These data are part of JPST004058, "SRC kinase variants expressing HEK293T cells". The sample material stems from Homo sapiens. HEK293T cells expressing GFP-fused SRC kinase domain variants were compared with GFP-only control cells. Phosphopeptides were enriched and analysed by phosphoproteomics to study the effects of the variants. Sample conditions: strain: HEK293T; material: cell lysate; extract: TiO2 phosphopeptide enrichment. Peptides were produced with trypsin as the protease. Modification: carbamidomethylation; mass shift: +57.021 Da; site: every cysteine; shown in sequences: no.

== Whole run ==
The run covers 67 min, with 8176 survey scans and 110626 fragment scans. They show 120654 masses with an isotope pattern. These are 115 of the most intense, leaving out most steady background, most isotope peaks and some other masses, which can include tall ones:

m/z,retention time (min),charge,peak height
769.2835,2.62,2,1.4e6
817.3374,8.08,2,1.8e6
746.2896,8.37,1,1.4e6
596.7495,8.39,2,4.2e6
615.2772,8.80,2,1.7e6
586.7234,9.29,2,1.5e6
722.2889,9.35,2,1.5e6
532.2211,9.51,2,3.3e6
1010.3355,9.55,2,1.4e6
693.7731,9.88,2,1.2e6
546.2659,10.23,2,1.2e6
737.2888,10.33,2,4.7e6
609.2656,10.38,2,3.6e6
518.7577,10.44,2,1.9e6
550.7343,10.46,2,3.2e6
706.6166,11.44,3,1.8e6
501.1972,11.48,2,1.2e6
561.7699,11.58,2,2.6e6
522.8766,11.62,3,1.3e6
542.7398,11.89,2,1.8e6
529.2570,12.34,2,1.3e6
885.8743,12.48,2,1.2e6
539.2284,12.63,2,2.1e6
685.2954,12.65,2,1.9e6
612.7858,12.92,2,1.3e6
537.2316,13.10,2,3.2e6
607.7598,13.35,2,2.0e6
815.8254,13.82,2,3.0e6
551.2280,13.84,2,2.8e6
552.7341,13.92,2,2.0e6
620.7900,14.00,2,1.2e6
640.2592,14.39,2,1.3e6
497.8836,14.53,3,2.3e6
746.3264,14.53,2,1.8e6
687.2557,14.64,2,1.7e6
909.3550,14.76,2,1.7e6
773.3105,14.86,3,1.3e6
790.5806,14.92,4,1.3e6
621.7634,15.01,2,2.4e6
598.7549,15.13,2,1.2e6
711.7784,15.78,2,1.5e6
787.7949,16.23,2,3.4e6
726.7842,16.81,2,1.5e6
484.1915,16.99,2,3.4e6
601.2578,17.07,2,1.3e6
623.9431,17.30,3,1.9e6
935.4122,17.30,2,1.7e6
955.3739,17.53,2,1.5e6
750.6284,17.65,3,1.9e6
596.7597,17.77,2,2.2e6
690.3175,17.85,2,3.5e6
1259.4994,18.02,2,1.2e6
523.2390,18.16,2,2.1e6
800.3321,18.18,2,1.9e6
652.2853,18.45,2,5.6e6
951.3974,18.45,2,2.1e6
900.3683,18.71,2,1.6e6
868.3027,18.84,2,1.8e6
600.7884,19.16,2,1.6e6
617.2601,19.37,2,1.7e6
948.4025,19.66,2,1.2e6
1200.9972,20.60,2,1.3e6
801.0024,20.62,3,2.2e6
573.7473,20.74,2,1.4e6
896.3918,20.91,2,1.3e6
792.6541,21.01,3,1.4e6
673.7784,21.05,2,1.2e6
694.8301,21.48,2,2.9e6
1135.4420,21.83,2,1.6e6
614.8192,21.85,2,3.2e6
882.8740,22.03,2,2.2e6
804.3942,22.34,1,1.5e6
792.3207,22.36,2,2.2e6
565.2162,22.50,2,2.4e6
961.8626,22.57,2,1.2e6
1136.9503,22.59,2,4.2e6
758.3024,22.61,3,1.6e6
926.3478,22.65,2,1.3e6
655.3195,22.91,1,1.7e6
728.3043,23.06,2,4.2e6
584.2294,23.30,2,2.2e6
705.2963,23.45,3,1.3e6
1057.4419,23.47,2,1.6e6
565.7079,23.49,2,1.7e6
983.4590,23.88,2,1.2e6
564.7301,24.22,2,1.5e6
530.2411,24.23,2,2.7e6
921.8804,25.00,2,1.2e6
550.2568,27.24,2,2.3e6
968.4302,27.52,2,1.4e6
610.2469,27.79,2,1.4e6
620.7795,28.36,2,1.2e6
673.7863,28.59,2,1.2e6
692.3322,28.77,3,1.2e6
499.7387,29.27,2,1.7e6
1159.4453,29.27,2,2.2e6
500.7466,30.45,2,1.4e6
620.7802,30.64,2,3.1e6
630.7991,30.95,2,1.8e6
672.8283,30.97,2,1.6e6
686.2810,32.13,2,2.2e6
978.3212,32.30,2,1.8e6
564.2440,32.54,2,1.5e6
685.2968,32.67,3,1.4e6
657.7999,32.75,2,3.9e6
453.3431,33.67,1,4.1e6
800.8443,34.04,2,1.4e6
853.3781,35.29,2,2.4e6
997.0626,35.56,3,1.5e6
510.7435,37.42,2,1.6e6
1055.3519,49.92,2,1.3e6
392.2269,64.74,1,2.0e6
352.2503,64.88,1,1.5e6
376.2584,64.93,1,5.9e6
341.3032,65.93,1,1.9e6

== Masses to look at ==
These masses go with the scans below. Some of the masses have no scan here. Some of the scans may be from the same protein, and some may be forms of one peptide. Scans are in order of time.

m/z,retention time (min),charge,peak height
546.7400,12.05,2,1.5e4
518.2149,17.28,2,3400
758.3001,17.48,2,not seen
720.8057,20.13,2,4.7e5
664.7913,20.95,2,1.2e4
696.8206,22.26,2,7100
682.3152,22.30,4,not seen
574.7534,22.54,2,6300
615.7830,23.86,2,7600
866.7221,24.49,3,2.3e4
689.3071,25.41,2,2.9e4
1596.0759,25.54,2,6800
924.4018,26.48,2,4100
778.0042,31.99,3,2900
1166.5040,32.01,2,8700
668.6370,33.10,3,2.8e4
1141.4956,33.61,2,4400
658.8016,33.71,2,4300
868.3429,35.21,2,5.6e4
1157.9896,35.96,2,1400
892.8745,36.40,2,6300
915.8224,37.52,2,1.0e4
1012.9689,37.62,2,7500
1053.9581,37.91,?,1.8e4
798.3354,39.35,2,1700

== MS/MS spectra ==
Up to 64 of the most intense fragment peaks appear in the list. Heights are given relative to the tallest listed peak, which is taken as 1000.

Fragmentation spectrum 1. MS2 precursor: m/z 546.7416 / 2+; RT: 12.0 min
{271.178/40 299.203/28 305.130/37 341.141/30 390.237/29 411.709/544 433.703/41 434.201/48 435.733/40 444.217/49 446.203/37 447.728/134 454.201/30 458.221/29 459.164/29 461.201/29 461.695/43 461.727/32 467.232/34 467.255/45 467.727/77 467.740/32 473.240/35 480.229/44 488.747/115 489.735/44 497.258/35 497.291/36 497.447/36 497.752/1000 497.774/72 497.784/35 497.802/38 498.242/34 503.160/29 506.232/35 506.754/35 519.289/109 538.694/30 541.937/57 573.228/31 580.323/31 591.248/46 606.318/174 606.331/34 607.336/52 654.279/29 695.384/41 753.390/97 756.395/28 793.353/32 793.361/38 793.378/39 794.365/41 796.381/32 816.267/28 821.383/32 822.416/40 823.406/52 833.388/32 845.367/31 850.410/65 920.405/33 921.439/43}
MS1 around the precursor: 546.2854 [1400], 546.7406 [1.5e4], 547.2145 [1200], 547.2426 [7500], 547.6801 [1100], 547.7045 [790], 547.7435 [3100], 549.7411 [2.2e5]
Ion assignments: no assignments
Proposed peptides: no reliable match

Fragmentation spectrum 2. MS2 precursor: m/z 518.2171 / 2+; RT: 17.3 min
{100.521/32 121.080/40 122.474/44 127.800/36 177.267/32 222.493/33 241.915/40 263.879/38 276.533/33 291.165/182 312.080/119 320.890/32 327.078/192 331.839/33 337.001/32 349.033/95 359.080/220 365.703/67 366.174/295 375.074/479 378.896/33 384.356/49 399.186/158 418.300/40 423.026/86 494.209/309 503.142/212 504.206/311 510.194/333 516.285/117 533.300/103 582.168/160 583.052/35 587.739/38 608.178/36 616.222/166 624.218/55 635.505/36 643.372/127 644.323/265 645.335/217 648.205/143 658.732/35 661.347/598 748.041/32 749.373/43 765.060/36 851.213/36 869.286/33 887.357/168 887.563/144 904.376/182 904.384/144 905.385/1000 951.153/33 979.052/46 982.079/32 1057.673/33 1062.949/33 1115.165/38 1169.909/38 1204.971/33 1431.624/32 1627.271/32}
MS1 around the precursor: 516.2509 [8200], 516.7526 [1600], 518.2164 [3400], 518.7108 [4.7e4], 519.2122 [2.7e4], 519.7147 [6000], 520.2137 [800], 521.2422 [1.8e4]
Ion assignments:
y_3 +SGK 291.165
y_5 +LE 533.300
y_6 +Q 661.347
y_7 +Y[Phospho] 904.384
b_2 +MY[Phospho] 375.074
b_3 +Q 503.142
b_4 +L 616.222
y_6-NH3 644.323
y_7-NH3 887.357
Proposed peptides: {"MY[Phospho]QLESGK": "99%"}

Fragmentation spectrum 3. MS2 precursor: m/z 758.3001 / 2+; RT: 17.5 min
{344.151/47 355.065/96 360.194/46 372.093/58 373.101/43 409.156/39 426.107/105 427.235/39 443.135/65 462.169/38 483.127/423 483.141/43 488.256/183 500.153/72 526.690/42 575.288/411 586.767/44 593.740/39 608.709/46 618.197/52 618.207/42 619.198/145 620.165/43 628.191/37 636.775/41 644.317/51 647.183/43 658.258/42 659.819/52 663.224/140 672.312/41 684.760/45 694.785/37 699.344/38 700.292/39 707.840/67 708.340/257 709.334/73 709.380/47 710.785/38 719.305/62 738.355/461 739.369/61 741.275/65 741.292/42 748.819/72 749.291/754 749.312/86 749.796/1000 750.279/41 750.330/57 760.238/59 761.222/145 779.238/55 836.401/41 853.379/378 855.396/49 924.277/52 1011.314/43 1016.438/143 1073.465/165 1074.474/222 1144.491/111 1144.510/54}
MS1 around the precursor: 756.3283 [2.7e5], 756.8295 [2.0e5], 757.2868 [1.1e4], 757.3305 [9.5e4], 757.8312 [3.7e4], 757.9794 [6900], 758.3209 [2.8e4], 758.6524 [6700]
Ion assignments:
y_3 +QGR 360.194
y_4 +Q 488.256
y_5 +S 575.288
y_6 +Y 738.355
y_7 +D 853.379
y_8 +Y 1016.438
y_9 +G 1073.465
y_10 +A 1144.510
b_2 +QY[Phospho] 372.093
b_3 +A 443.135
b_4 +G 500.153
b_5 +Y 663.224
b_2-NH3 355.065
b_3-NH3 426.107
b_4-NH3 483.127
b_6-H2O 760.238
b_6-NH3 761.222
b_7-NH3 924.277
b_8-NH3 1011.314
parent-H2O++ 749.291
parent-NH3++ 749.796
Proposed peptides: {"QY[Phospho]AGYDYSQQGR": "99%"}

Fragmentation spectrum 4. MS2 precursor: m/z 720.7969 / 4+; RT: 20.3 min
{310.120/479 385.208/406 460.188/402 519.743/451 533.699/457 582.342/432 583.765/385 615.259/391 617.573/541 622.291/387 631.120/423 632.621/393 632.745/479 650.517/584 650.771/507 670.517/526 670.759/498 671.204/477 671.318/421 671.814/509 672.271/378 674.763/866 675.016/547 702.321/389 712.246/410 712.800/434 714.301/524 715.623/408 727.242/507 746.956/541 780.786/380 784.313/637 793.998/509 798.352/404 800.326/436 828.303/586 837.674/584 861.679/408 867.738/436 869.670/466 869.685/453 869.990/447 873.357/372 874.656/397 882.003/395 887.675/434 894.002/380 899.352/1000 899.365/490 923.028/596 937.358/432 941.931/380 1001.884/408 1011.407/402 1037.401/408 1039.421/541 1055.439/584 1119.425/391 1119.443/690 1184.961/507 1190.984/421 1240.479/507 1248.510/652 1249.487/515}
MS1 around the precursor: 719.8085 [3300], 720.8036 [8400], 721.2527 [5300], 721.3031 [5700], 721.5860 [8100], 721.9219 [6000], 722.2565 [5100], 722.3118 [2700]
Ion assignments:
y_19++ 1119.443
y_23+++ 899.352
y_23++++ 674.763
y_24+++ +A 923.028
b_4 385.208
y_10-H2O++ 519.743
y_23++++ M+1 675.016
Proposed peptides: {"IAAEEEEENDGHY[Phospho]QEEEEGGAHSLK": "55%", "none of these": "45%"}

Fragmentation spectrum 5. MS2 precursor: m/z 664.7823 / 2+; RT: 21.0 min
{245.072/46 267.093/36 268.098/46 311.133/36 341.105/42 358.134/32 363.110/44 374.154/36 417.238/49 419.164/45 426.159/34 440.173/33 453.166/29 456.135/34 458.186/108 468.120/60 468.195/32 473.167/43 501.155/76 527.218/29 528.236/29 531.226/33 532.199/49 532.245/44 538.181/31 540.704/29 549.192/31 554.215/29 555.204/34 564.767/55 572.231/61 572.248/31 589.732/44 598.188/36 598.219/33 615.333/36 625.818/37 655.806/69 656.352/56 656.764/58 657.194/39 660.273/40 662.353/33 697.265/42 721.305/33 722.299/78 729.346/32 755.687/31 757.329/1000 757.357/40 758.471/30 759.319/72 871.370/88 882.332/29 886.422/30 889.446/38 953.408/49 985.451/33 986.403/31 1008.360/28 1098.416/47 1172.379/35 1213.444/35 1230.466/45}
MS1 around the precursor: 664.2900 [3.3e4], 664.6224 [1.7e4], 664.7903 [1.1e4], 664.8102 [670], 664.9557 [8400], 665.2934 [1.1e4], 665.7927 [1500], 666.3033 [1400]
Ion assignments:
y_3 +Y[Phospho]LR 531.226
y_4 +E 660.273
y_5 +P 757.329
y_6 +N 871.370
b_4 458.186
b_5 +N 572.231
b_4-H2O 440.173
b_5-H2O 554.215
b_5-NH3 555.204
internal ENN 358.134
Proposed peptides: {"VDENNPEY[Phospho]LR": "90%"}

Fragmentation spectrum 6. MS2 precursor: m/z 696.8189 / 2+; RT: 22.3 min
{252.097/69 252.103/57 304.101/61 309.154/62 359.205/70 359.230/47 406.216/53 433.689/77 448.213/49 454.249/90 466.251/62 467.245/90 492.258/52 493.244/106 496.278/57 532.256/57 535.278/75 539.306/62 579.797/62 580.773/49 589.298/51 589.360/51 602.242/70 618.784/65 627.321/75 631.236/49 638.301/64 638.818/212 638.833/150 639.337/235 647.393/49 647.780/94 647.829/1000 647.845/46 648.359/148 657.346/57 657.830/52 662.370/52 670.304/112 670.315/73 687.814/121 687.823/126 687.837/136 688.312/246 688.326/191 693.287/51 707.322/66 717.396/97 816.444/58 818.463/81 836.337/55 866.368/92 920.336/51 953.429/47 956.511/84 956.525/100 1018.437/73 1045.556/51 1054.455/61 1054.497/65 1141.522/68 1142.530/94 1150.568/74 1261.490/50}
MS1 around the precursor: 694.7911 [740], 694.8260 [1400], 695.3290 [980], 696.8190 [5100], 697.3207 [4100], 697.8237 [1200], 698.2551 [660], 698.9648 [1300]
Ion assignments:
y_6 717.396
y_7 +V 816.444
y_9 +AS[Phospho] 1054.497
y_10 +S 1141.522
y_9-H3PO4 956.511
b_7-H3PO4 707.322
parent-H3PO4++ 647.829
parent-H2O++ 687.814
parent-NH3++ 688.312
y_10 M+1 1142.530
Proposed peptides: {"HNSAS[Phospho]VENVSLR": "75%", "HNS[Phospho]ASVENVSLR": "10%", "none of these": "15%"}

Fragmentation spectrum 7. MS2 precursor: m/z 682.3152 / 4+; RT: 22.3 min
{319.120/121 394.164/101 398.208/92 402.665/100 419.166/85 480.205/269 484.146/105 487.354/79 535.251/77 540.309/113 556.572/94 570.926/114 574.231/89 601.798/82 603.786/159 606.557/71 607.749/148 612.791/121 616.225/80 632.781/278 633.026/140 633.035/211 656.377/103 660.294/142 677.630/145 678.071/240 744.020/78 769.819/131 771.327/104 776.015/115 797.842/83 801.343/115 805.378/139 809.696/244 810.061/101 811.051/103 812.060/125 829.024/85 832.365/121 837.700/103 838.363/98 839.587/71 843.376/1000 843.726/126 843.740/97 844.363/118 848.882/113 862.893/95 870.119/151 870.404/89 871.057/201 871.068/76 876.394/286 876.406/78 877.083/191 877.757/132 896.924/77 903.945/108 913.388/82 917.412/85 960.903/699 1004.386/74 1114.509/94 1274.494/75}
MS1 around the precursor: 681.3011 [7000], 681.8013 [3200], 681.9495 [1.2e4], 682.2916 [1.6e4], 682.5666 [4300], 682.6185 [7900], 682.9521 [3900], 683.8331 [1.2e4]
Ion assignments:
y_5++ 402.665
y_6 +I 917.412
y_8 +Y[Phospho]N 1274.494
y_14++ 960.903
y_17+++ +NYK 776.015
y_18+++ +T 809.696
y_19+++ +T 843.376
y_19++++ 632.781
y_20+++ +V 876.394
b_15-NH3++ 896.924
parent-NH3++++ 678.071
y_19++++ M+1 633.026
y_19++++ M+1 633.035
Proposed peptides: {"VVTTNYKPVANHQY[Phospho]NIEY[Phospho]ERK": "90%"}

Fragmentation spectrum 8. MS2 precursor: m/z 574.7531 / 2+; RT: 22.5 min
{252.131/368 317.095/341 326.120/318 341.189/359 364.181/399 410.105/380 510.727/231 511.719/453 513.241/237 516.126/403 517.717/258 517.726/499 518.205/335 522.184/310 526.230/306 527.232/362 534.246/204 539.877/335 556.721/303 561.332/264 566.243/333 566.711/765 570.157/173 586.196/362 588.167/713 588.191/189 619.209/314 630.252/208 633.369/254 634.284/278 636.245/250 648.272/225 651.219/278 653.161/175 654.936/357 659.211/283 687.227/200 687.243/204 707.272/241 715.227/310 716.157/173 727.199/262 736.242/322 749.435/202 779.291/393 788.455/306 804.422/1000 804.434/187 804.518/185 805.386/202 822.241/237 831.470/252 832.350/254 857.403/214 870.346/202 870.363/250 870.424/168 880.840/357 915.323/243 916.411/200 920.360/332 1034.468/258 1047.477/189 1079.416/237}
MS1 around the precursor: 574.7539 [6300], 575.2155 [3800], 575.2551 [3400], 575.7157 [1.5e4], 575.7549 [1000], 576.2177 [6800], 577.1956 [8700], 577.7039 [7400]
Ion assignments:
y_5 561.332
y_7 +EN 804.422
b_4 588.167
b_5 +V 687.243
b_4-H2O 570.157
a_2 317.095
parent-NH3++ 566.243
Proposed peptides: {"TY[Phospho]ENVLSSR": "75%", "T[Phospho]YENVLSSR": "15%"}

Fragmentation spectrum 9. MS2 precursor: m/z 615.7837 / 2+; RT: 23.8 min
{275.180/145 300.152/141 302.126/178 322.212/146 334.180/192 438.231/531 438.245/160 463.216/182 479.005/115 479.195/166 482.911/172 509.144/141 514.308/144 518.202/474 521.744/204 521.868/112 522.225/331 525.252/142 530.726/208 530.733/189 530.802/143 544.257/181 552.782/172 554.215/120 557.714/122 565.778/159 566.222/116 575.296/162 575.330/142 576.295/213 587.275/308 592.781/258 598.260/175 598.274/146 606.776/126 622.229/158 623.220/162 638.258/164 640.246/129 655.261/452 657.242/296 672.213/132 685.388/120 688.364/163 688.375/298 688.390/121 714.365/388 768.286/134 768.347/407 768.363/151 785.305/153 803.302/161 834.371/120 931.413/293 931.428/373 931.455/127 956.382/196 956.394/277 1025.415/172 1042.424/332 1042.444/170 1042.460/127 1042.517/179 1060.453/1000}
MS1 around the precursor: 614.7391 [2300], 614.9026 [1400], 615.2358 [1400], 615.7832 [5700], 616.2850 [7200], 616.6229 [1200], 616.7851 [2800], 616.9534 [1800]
Ion assignments:
y_3 +Y[Phospho]QK 518.202
y_4 +H 655.261
y_5 +L 768.347
y_6 +Y 931.413
y_7 +E 1060.453
y_7++ 530.726
y_8++ +I 587.275
b_3 +GIE 300.152
b_4 +Y 463.216
b_5 +L 576.295
b_7 +HY[Phospho] 956.394
y_7-H2O 1042.444
y_7-NH3++ 522.225
parent-H2O++ 606.776
internal YLHY[Phospho] 657.242
Proposed peptides: {"GIEYLHY[Phospho]QK": "99%"}

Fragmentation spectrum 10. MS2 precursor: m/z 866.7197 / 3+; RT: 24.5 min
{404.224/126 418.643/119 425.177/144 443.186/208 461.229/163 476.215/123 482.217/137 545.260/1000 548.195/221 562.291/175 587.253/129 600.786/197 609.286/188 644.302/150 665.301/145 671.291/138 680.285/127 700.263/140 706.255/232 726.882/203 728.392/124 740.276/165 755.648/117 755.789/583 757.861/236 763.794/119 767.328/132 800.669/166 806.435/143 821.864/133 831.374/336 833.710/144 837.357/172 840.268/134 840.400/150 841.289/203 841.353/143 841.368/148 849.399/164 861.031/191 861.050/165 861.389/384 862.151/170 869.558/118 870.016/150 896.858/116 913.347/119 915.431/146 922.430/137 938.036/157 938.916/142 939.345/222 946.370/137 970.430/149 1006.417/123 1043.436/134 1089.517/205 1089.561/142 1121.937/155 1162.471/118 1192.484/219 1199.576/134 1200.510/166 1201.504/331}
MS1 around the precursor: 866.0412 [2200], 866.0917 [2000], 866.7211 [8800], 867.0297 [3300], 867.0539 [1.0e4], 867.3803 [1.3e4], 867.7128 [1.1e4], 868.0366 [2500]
Ion assignments:
y_9++ 706.255
y_13++ 896.858
y_18++ 1200.510
y_18+++ 800.669
b_7 806.435
b_13++ 726.882
parent-NH3+++ 861.050
parent-NH3+++ M+1 861.389
Proposed peptides: {"VVTTNYKPVANHQY[Phospho]NIEY[Phospho]ER": "60%", "none of these": "40%"}

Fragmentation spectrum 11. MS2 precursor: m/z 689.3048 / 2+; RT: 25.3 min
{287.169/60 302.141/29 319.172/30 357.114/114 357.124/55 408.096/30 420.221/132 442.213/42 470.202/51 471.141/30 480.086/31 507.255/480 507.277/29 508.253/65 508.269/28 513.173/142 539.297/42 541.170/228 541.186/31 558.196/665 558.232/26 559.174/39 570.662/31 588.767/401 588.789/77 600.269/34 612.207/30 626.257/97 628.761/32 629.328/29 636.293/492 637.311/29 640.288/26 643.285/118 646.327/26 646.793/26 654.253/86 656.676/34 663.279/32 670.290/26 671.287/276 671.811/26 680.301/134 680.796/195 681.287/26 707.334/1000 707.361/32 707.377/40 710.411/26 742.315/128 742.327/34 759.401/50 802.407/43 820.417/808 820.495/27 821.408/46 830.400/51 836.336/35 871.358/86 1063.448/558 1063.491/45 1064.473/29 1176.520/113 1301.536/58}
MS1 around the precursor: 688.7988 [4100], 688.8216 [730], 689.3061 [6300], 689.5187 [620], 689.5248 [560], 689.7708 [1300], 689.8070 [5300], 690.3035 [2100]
Ion assignments:
y_3 +SGR 319.172
y_4 +T 420.221
y_5 +S 507.255
y_6 +E 636.293
y_7 +A 707.334
y_8 +I 820.417
y_9 +Y[Phospho] 1063.448
y_10 +L 1176.520
y_10++ 588.767
b_4 558.196
b_5 +I 671.287
b_6 +A 742.315
b_7 +E 871.358
y_3-NH3 302.141
y_8-H2O 802.407
b_4-NH3 541.170
b_5-NH3 654.253
a_3 287.169
a_5 643.285
parent-H2O++ 680.301
parent-NH3++ 680.796
internal LY[Phospho] 357.124
internal LY[Phospho]I 470.202
Proposed peptides: {"SNLY[Phospho]IAESTSGR": "99%"}

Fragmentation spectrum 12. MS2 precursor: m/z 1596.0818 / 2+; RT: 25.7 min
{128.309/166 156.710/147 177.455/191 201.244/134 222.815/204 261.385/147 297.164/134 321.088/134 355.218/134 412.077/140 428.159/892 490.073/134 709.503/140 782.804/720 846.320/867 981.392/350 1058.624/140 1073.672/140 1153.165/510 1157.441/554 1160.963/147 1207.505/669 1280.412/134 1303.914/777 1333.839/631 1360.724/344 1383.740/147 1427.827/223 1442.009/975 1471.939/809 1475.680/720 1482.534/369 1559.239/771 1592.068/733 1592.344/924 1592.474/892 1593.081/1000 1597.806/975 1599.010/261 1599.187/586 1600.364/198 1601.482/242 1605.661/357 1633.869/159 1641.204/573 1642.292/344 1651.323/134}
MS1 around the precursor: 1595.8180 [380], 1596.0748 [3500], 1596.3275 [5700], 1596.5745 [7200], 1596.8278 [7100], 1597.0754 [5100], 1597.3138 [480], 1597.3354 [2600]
Ion assignments: no assignments
Proposed peptides: none found

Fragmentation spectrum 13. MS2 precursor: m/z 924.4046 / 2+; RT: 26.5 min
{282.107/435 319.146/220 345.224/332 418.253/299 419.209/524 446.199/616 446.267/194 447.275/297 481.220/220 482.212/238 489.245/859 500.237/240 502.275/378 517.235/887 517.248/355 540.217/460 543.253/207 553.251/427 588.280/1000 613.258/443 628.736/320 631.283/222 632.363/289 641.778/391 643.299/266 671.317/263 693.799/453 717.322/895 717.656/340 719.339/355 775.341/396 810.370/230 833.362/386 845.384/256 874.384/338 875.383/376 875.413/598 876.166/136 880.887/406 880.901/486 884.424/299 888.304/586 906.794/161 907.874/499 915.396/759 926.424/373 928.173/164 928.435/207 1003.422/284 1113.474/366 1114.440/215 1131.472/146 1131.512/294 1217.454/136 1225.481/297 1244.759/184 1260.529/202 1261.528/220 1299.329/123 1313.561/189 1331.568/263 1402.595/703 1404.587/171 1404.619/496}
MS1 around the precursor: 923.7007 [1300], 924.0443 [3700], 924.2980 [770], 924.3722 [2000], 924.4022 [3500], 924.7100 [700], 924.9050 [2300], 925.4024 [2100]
Ion assignments:
y_3 +VAR 345.224
y_4 +T 446.267
y_7 +Y[Phospho]NA 874.384
y_8 +E 1003.422
y_9 +Q 1131.472
y_10 +E 1260.529
y_11 +A 1331.568
y_12 +A 1402.595
y_13++ +F 775.341
y_15++ +PN 880.887
b_4 446.199
b_5 +A 517.235
b_6 +A 588.280
b_7 +E 717.322
b_8 +Q 845.384
b_10 +EY[Phospho] 1217.454
y_9-H2O 1113.474
y_9-NH3 1114.440
y_11-H2O 1313.561
b_3-NH3 282.107
a_5 489.245
parent-H3PO4++ 875.413
parent-H2O++ 915.396
y_7 M+1 875.383
y_10 M+1 1261.528
Proposed peptides: {"SPNFAAEQEY[Phospho]NATVAR": "99%"}

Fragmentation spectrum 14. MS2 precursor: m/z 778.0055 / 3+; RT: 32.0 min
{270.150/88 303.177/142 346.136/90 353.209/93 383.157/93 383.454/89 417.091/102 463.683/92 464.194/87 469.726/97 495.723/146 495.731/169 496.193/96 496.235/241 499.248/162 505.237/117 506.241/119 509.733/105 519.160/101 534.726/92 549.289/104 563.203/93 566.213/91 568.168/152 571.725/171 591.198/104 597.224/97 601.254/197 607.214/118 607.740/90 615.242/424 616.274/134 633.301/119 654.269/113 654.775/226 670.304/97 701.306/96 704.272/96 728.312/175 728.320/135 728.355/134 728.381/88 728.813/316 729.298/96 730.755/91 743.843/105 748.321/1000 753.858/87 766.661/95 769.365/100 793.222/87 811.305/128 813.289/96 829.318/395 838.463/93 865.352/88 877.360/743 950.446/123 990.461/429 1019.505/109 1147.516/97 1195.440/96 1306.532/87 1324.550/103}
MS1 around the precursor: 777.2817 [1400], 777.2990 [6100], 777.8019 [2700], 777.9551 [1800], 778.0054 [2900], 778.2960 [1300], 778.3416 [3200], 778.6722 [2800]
Ion assignments:
y_2 +QR 303.177
y_4 +SD 505.237
y_5 +Q 633.301
y_6 +D 748.321
y_7 +E 877.360
y_8 +L 990.461
y_8++ 495.731
b_4 499.248
b_6 +SY[Phospho] 829.318
y_5-NH3 616.274
y_13-NH3++ 743.843
y_14-NH3++ 865.352
b_6-H2O 811.305
b_11-H2O 1324.550
Proposed peptides: {"QQIESY[Phospho]PTDSILEDQSDQR": "90%"}

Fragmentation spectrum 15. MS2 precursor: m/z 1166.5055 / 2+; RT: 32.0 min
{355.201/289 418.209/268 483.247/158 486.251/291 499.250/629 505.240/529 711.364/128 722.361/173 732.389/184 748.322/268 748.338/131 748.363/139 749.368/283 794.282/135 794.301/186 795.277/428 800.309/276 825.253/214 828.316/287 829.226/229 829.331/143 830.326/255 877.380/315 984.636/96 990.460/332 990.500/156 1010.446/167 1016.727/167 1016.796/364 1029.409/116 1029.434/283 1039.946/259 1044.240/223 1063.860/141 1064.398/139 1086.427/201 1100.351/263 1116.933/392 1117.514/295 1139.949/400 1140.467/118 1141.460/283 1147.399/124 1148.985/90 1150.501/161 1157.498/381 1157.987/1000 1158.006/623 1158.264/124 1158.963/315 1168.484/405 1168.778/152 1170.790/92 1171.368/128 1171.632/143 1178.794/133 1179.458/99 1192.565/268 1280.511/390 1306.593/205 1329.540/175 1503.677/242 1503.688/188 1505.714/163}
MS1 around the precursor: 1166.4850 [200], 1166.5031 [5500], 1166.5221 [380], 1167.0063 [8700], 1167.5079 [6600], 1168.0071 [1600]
Same neutral mass as scan 14, in a different charge state and at about the same time. A modification may sit on another residue here, which would move the fragments between the two sites. Recurring here: that scan's b_4, b_6, y_4, y_6, y_7 and y_8.
Ion assignments:
y_3 +DQR 418.209
y_4 +S 505.240
y_6 +DQ 748.322
y_7 +E 877.380
y_8 +L 990.460
y_13 1503.688
b_4 499.250
b_6 +S[Phospho]Y 829.331
y_17-H2O++ 1029.434
parent-H3PO4++ 1117.514
parent-H2O++ 1157.498
parent-NH3++ 1157.987
parent-H2O++ M+1 1158.006
Proposed peptides: {"QQIES[Phospho]YPTDSILEDQSDQR": "60%", "QQIESY[Phospho]PTDSILEDQSDQR": "25%", "none of these": "15%"}

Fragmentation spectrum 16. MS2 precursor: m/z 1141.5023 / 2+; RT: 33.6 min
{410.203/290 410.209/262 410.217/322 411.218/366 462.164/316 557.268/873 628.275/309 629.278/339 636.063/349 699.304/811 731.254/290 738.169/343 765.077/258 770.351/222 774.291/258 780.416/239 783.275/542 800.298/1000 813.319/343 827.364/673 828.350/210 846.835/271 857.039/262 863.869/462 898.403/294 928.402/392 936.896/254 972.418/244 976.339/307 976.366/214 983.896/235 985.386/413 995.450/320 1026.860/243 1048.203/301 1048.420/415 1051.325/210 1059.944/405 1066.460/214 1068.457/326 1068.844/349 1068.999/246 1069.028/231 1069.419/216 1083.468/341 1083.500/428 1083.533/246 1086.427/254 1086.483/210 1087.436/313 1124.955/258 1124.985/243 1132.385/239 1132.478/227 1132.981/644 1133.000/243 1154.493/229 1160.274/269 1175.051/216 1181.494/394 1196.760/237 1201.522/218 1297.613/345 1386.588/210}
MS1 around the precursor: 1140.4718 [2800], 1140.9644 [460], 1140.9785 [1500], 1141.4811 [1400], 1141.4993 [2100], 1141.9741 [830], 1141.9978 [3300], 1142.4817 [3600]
Ion assignments:
y_5 628.275
y_6 +A 699.304
y_7 +Q 827.364
y_8 +A 898.403
y_10 +GQ 1083.468
y_12 +TL 1297.613
y_16++ 936.896
y_17++ +A 972.418
b_4 410.203
b_5 +F 557.268
b_6 +Y[Phospho] 800.298
b_8 +GQ 985.386
b_9 +T 1086.427
b_19++ 1068.457
y_10-NH3 1066.460
b_6-NH3 783.275
b_9-NH3 1069.419
b_10-H2O 1181.494
b_19-NH3++ 1059.944
parent-H2O++ 1132.478
parent-NH3++ 1132.981
b_9 M+1 1087.436
Proposed peptides: {"[Gln->pyro-Glu]-QQVAFY[Phospho]GQTLGQAQAHSQEQ": "99%"}

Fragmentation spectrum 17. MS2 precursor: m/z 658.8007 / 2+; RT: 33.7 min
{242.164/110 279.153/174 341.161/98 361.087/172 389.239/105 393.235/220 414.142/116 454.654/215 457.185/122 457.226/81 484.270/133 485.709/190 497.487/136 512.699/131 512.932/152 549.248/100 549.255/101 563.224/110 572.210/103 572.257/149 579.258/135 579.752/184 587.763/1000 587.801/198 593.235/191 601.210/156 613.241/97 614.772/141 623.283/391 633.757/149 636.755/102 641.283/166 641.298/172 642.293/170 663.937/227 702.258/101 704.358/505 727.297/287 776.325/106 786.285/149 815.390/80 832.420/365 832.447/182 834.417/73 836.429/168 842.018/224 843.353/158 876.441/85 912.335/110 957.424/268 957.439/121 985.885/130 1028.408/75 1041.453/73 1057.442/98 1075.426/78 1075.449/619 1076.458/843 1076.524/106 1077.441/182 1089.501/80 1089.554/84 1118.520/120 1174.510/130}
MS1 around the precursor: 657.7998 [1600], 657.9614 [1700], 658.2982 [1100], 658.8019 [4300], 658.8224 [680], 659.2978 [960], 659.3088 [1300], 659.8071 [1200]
Ion assignments:
y_3 +LEK 389.239
y_5 +EW 704.358
y_6 +Q 832.420
y_7 +Y[Phospho] 1075.449
y_8 +V 1174.510
y_8++ 587.763
y_9++ +A 623.283
b_5 613.241
b_8 +EWL 1041.453
y_6-NH3 815.390
y_7-H2O 1057.442
y_8-NH3++ 579.258
y_9-NH3++ 614.772
internal AVY[Phospho] 414.142
Proposed peptides: {"AAVY[Phospho]QEWLEK": "99%"}

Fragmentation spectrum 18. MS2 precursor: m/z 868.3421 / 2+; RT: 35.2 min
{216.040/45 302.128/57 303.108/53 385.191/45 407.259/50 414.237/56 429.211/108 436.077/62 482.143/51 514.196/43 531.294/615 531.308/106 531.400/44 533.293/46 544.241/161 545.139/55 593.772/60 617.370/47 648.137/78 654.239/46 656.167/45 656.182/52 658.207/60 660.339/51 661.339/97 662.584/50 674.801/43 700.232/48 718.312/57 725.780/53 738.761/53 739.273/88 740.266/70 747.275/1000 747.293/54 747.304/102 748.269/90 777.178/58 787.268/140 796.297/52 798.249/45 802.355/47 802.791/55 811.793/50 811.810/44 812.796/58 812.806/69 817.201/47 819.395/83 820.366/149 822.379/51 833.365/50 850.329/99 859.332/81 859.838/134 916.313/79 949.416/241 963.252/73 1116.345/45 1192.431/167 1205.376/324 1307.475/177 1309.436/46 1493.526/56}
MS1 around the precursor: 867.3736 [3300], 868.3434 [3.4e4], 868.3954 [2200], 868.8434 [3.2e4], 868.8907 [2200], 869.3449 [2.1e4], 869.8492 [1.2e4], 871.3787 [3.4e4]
Ion assignments:
y_5 531.294
y_6 +E 660.339
y_7 +C 820.366
y_8 +E 949.416
y_9 +Y[Phospho] 1192.431
y_10 +D 1307.475
y_10++ 654.239
y_11 +W 1493.526
y_11++ 747.275
y_12++ +E 811.793
b_3 +IEW 429.211
b_4 +D 544.241
b_5 +Y[Phospho] 787.268
b_6 +E 916.313
b_8 +CE 1205.376
y_7-H2O 802.355
y_11-NH3++ 738.761
y_12-H2O++ 802.791
parent-H2O++ 859.332
parent-NH3++ 859.838
internal PGMV 385.191
internal WDY[Phospho] 545.139
internal DY[Phospho]EC 648.137
imm. Y(ph) 216.040
Proposed peptides: {"IEWDY[Phospho]ECEPGMVK": "99%"}

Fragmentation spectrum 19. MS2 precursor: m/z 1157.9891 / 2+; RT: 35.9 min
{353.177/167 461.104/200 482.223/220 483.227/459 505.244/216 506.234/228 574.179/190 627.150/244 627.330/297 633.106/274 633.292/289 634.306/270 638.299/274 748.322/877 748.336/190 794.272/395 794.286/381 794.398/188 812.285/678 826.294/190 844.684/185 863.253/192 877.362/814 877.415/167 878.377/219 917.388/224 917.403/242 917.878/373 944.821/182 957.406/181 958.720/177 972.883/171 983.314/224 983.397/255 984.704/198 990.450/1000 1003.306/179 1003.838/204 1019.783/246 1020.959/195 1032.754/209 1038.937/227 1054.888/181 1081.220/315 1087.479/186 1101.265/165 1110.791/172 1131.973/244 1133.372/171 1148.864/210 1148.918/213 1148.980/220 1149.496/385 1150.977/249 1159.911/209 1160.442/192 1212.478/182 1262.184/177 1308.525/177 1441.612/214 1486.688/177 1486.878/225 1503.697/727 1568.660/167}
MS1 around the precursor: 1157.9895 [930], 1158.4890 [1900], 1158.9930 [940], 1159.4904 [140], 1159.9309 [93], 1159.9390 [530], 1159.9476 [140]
Relative to scan 14, this peptide measures about 17.03 Da lighter. Shared peaks include scan 14's y_4, y_5, y_6, y_7 and y_8. Moved by the same mass: scan 14's b_4 to 482.223, b_6 to 812.285.
Ion assignments:
y_4 505.244
y_5 +Q 633.292
y_6 +D 748.322
y_7 +E 877.362
y_8 +L 990.450
y_13 1503.697
y_15++ +SY[Phospho] 917.388
b_3 +[Gln->pyro-Glu]-QQI 353.177
b_4 +E 482.223
b_6 +SY[Phospho] 812.285
y_13-NH3 1486.688
y_16-H2O++ 972.883
b_6-H2O 794.272
b_11-NH3 1308.525
parent-H2O++ 1148.980
parent-NH3++ 1149.496
internal PTDSIL 627.330
Proposed peptides: {"[Gln->pyro-Glu]-QQIESY[Phospho]PTDSILEDQSDQR": "90%"}

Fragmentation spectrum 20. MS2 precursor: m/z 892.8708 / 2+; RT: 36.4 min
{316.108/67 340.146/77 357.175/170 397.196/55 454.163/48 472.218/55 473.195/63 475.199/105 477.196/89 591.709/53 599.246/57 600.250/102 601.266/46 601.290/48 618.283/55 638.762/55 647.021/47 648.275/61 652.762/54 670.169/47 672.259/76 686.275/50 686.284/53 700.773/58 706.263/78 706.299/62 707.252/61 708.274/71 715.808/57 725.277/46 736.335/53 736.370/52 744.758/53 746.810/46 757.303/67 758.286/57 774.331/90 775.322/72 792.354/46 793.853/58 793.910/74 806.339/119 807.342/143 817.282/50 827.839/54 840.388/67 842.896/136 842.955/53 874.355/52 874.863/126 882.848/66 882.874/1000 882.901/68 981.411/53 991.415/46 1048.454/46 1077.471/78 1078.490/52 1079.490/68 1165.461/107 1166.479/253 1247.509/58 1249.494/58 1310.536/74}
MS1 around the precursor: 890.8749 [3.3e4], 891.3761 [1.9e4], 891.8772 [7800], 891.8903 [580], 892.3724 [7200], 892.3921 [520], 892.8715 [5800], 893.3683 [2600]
Ion assignments:
y_5 707.252
y_6 +V 806.339
y_8 +EI 1048.454
b_4 475.199
b_9 1077.471
y_6 M+1 807.342
Proposed peptides: {"CSNLCTEIVEY[Phospho]TSK picked at isotope +1": "50%", "CSNLCTEIVEYTS[Phospho]K picked at isotope +1": "5%", "none of these": "45%"}

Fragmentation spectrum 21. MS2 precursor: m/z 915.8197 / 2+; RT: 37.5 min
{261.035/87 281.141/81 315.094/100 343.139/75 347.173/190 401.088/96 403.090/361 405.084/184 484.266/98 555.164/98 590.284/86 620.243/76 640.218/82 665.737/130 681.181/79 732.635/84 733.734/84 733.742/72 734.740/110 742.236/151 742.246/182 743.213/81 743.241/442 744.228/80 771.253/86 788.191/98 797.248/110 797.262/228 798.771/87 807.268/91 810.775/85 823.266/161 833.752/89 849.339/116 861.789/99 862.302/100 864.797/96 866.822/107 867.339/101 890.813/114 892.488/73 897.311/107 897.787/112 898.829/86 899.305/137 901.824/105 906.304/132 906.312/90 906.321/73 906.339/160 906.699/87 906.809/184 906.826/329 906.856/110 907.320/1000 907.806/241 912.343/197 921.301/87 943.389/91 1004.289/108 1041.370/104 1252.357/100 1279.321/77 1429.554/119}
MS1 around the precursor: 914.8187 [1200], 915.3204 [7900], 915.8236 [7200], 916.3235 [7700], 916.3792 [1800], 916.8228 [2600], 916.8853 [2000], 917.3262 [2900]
Ion assignments:
parent-H3PO4++ 866.822
parent-H2O++ 906.809
parent-NH3++ 907.320
Proposed peptides: {"ASSPAES[Phospho]S[Phospho]PEDSGYMR": "15%", "ASSPAESS[Phospho]PEDS[Phospho]GYMR": "10%", "ASS[Phospho]PAESS[Phospho]PEDSGYMR": "10%", "ASSPAES[Phospho]SPEDS[Phospho]GYMR": "5%", "none of these": "60%"}

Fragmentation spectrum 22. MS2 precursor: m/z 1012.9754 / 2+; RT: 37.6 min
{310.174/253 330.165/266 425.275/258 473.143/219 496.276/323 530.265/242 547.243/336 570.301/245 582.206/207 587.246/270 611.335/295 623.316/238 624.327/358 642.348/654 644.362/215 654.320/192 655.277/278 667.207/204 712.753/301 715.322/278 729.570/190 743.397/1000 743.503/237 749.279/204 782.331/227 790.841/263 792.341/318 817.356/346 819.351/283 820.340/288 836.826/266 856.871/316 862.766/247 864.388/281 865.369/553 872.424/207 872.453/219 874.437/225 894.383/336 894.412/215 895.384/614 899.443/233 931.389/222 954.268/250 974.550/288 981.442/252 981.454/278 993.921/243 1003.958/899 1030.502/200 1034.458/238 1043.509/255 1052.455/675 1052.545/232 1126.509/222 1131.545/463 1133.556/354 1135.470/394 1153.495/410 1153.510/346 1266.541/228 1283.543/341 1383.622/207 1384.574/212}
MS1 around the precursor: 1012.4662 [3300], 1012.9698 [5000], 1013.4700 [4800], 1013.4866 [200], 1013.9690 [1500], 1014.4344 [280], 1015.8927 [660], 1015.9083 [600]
Ion assignments:
y_2 +YK 310.174
y_6 894.383
y_8 +GT 1052.455
y_9 +T 1153.495
b_6 642.348
b_7 +T 743.397
b_8 +E 872.424
b_10 +TG 1030.502
b_11 +T 1131.545
y_8-H2O 1034.458
y_9-H2O 1135.470
y_13-H2O++ 790.841
b_5-H2O 496.276
b_6-H2O 624.327
parent-H2O++ 1003.958
internal IES 330.165
Proposed peptides: {"AIIESQTETGTPY[Phospho]MLYK": "60%", "none of these": "40%"}

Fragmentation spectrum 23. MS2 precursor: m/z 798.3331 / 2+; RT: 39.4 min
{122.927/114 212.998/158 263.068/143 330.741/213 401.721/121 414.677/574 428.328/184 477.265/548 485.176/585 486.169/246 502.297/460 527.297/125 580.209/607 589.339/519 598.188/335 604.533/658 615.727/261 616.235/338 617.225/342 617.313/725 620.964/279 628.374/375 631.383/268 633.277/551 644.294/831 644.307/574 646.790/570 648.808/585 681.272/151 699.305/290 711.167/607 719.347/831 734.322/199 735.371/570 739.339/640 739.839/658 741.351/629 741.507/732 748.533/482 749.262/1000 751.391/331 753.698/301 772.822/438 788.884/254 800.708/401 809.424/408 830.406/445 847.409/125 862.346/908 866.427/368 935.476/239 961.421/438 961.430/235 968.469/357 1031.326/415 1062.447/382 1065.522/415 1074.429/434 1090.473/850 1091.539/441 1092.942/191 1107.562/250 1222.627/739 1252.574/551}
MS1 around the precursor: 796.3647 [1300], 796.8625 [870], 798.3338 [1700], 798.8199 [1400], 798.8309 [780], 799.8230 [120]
Ion assignments:
y_5 749.262
y_6 +I 862.346
y_7 +V 961.421
y_8 +E 1090.473
y_10++ +TT 646.790
b_7 734.322
b_8 +I 847.409
Proposed peptides: {"TDSTTEVIY[Phospho]EAMR": "90%"}

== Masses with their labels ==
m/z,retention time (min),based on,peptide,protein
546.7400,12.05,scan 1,no label,-
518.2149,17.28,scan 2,MY[Phospho]QLESGK,TBC1D7
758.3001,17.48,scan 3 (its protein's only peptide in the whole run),QY[Phospho]AGYDYSQQGR,YIPF5 (rests on one peptide)
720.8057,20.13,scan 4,IAAEEEEENDGHY[Phospho]QEEEEGGAHSLK (uncertain),"ATG2B, if the peptide is right"
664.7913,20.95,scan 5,VDENNPEY[Phospho]LR,ADD1
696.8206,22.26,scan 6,HNSAS[Phospho]VENVSLR (site uncertain),IRS2
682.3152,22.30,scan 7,VVTTNYKPVANHQY[Phospho]NIEY[Phospho]ERK,GTF2F2
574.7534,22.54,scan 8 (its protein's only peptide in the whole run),TY[Phospho]ENVLSSR (site uncertain),CCDC14 (rests on one peptide)
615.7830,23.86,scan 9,GIEYLHY[Phospho]QK,CAMKK2
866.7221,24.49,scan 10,VVTTNYKPVANHQY[Phospho]NIEY[Phospho]ER (uncertain),"GTF2F2, if the peptide is right"
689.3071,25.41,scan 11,SNLY[Phospho]IAESTSGR,MRPL22
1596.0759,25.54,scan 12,no label,-
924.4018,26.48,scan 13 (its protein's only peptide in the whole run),SPNFAAEQEY[Phospho]NATVAR,KDM4C (rests on one peptide)
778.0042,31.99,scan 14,QQIESY[Phospho]PTDSILEDQSDQR,SMARCB1
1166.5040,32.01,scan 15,QQIES[Phospho]YPTDSILEDQSDQR (site uncertain),SMARCB1
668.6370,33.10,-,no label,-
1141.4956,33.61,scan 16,[Gln->pyro-Glu]-QQVAFY[Phospho]GQTLGQAQAHSQEQ,FUBP3
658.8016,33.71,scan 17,AAVY[Phospho]QEWLEK,MAP9
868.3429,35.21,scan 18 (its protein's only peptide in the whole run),IEWDY[Phospho]ECEPGMVK,SPC24 (rests on one peptide)
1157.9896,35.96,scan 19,[Gln->pyro-Glu]-QQIESY[Phospho]PTDSILEDQSDQR,SMARCB1
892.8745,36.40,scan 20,CSNLCTEIVEY[Phospho]TSK picked at isotope +1 (only a guess),"RRM1, if the peptide is right"
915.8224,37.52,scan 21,ASSPAES[Phospho]S[Phospho]PEDSGYMR (only a guess),"IRS2, if the peptide is right"
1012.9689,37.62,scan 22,AIIESQTETGTPY[Phospho]MLYK (uncertain),"RRM1, if the peptide is right"
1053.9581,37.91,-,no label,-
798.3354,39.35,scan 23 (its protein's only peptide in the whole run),TDSTTEVIY[Phospho]EAMR,APPL2 (rests on one peptide)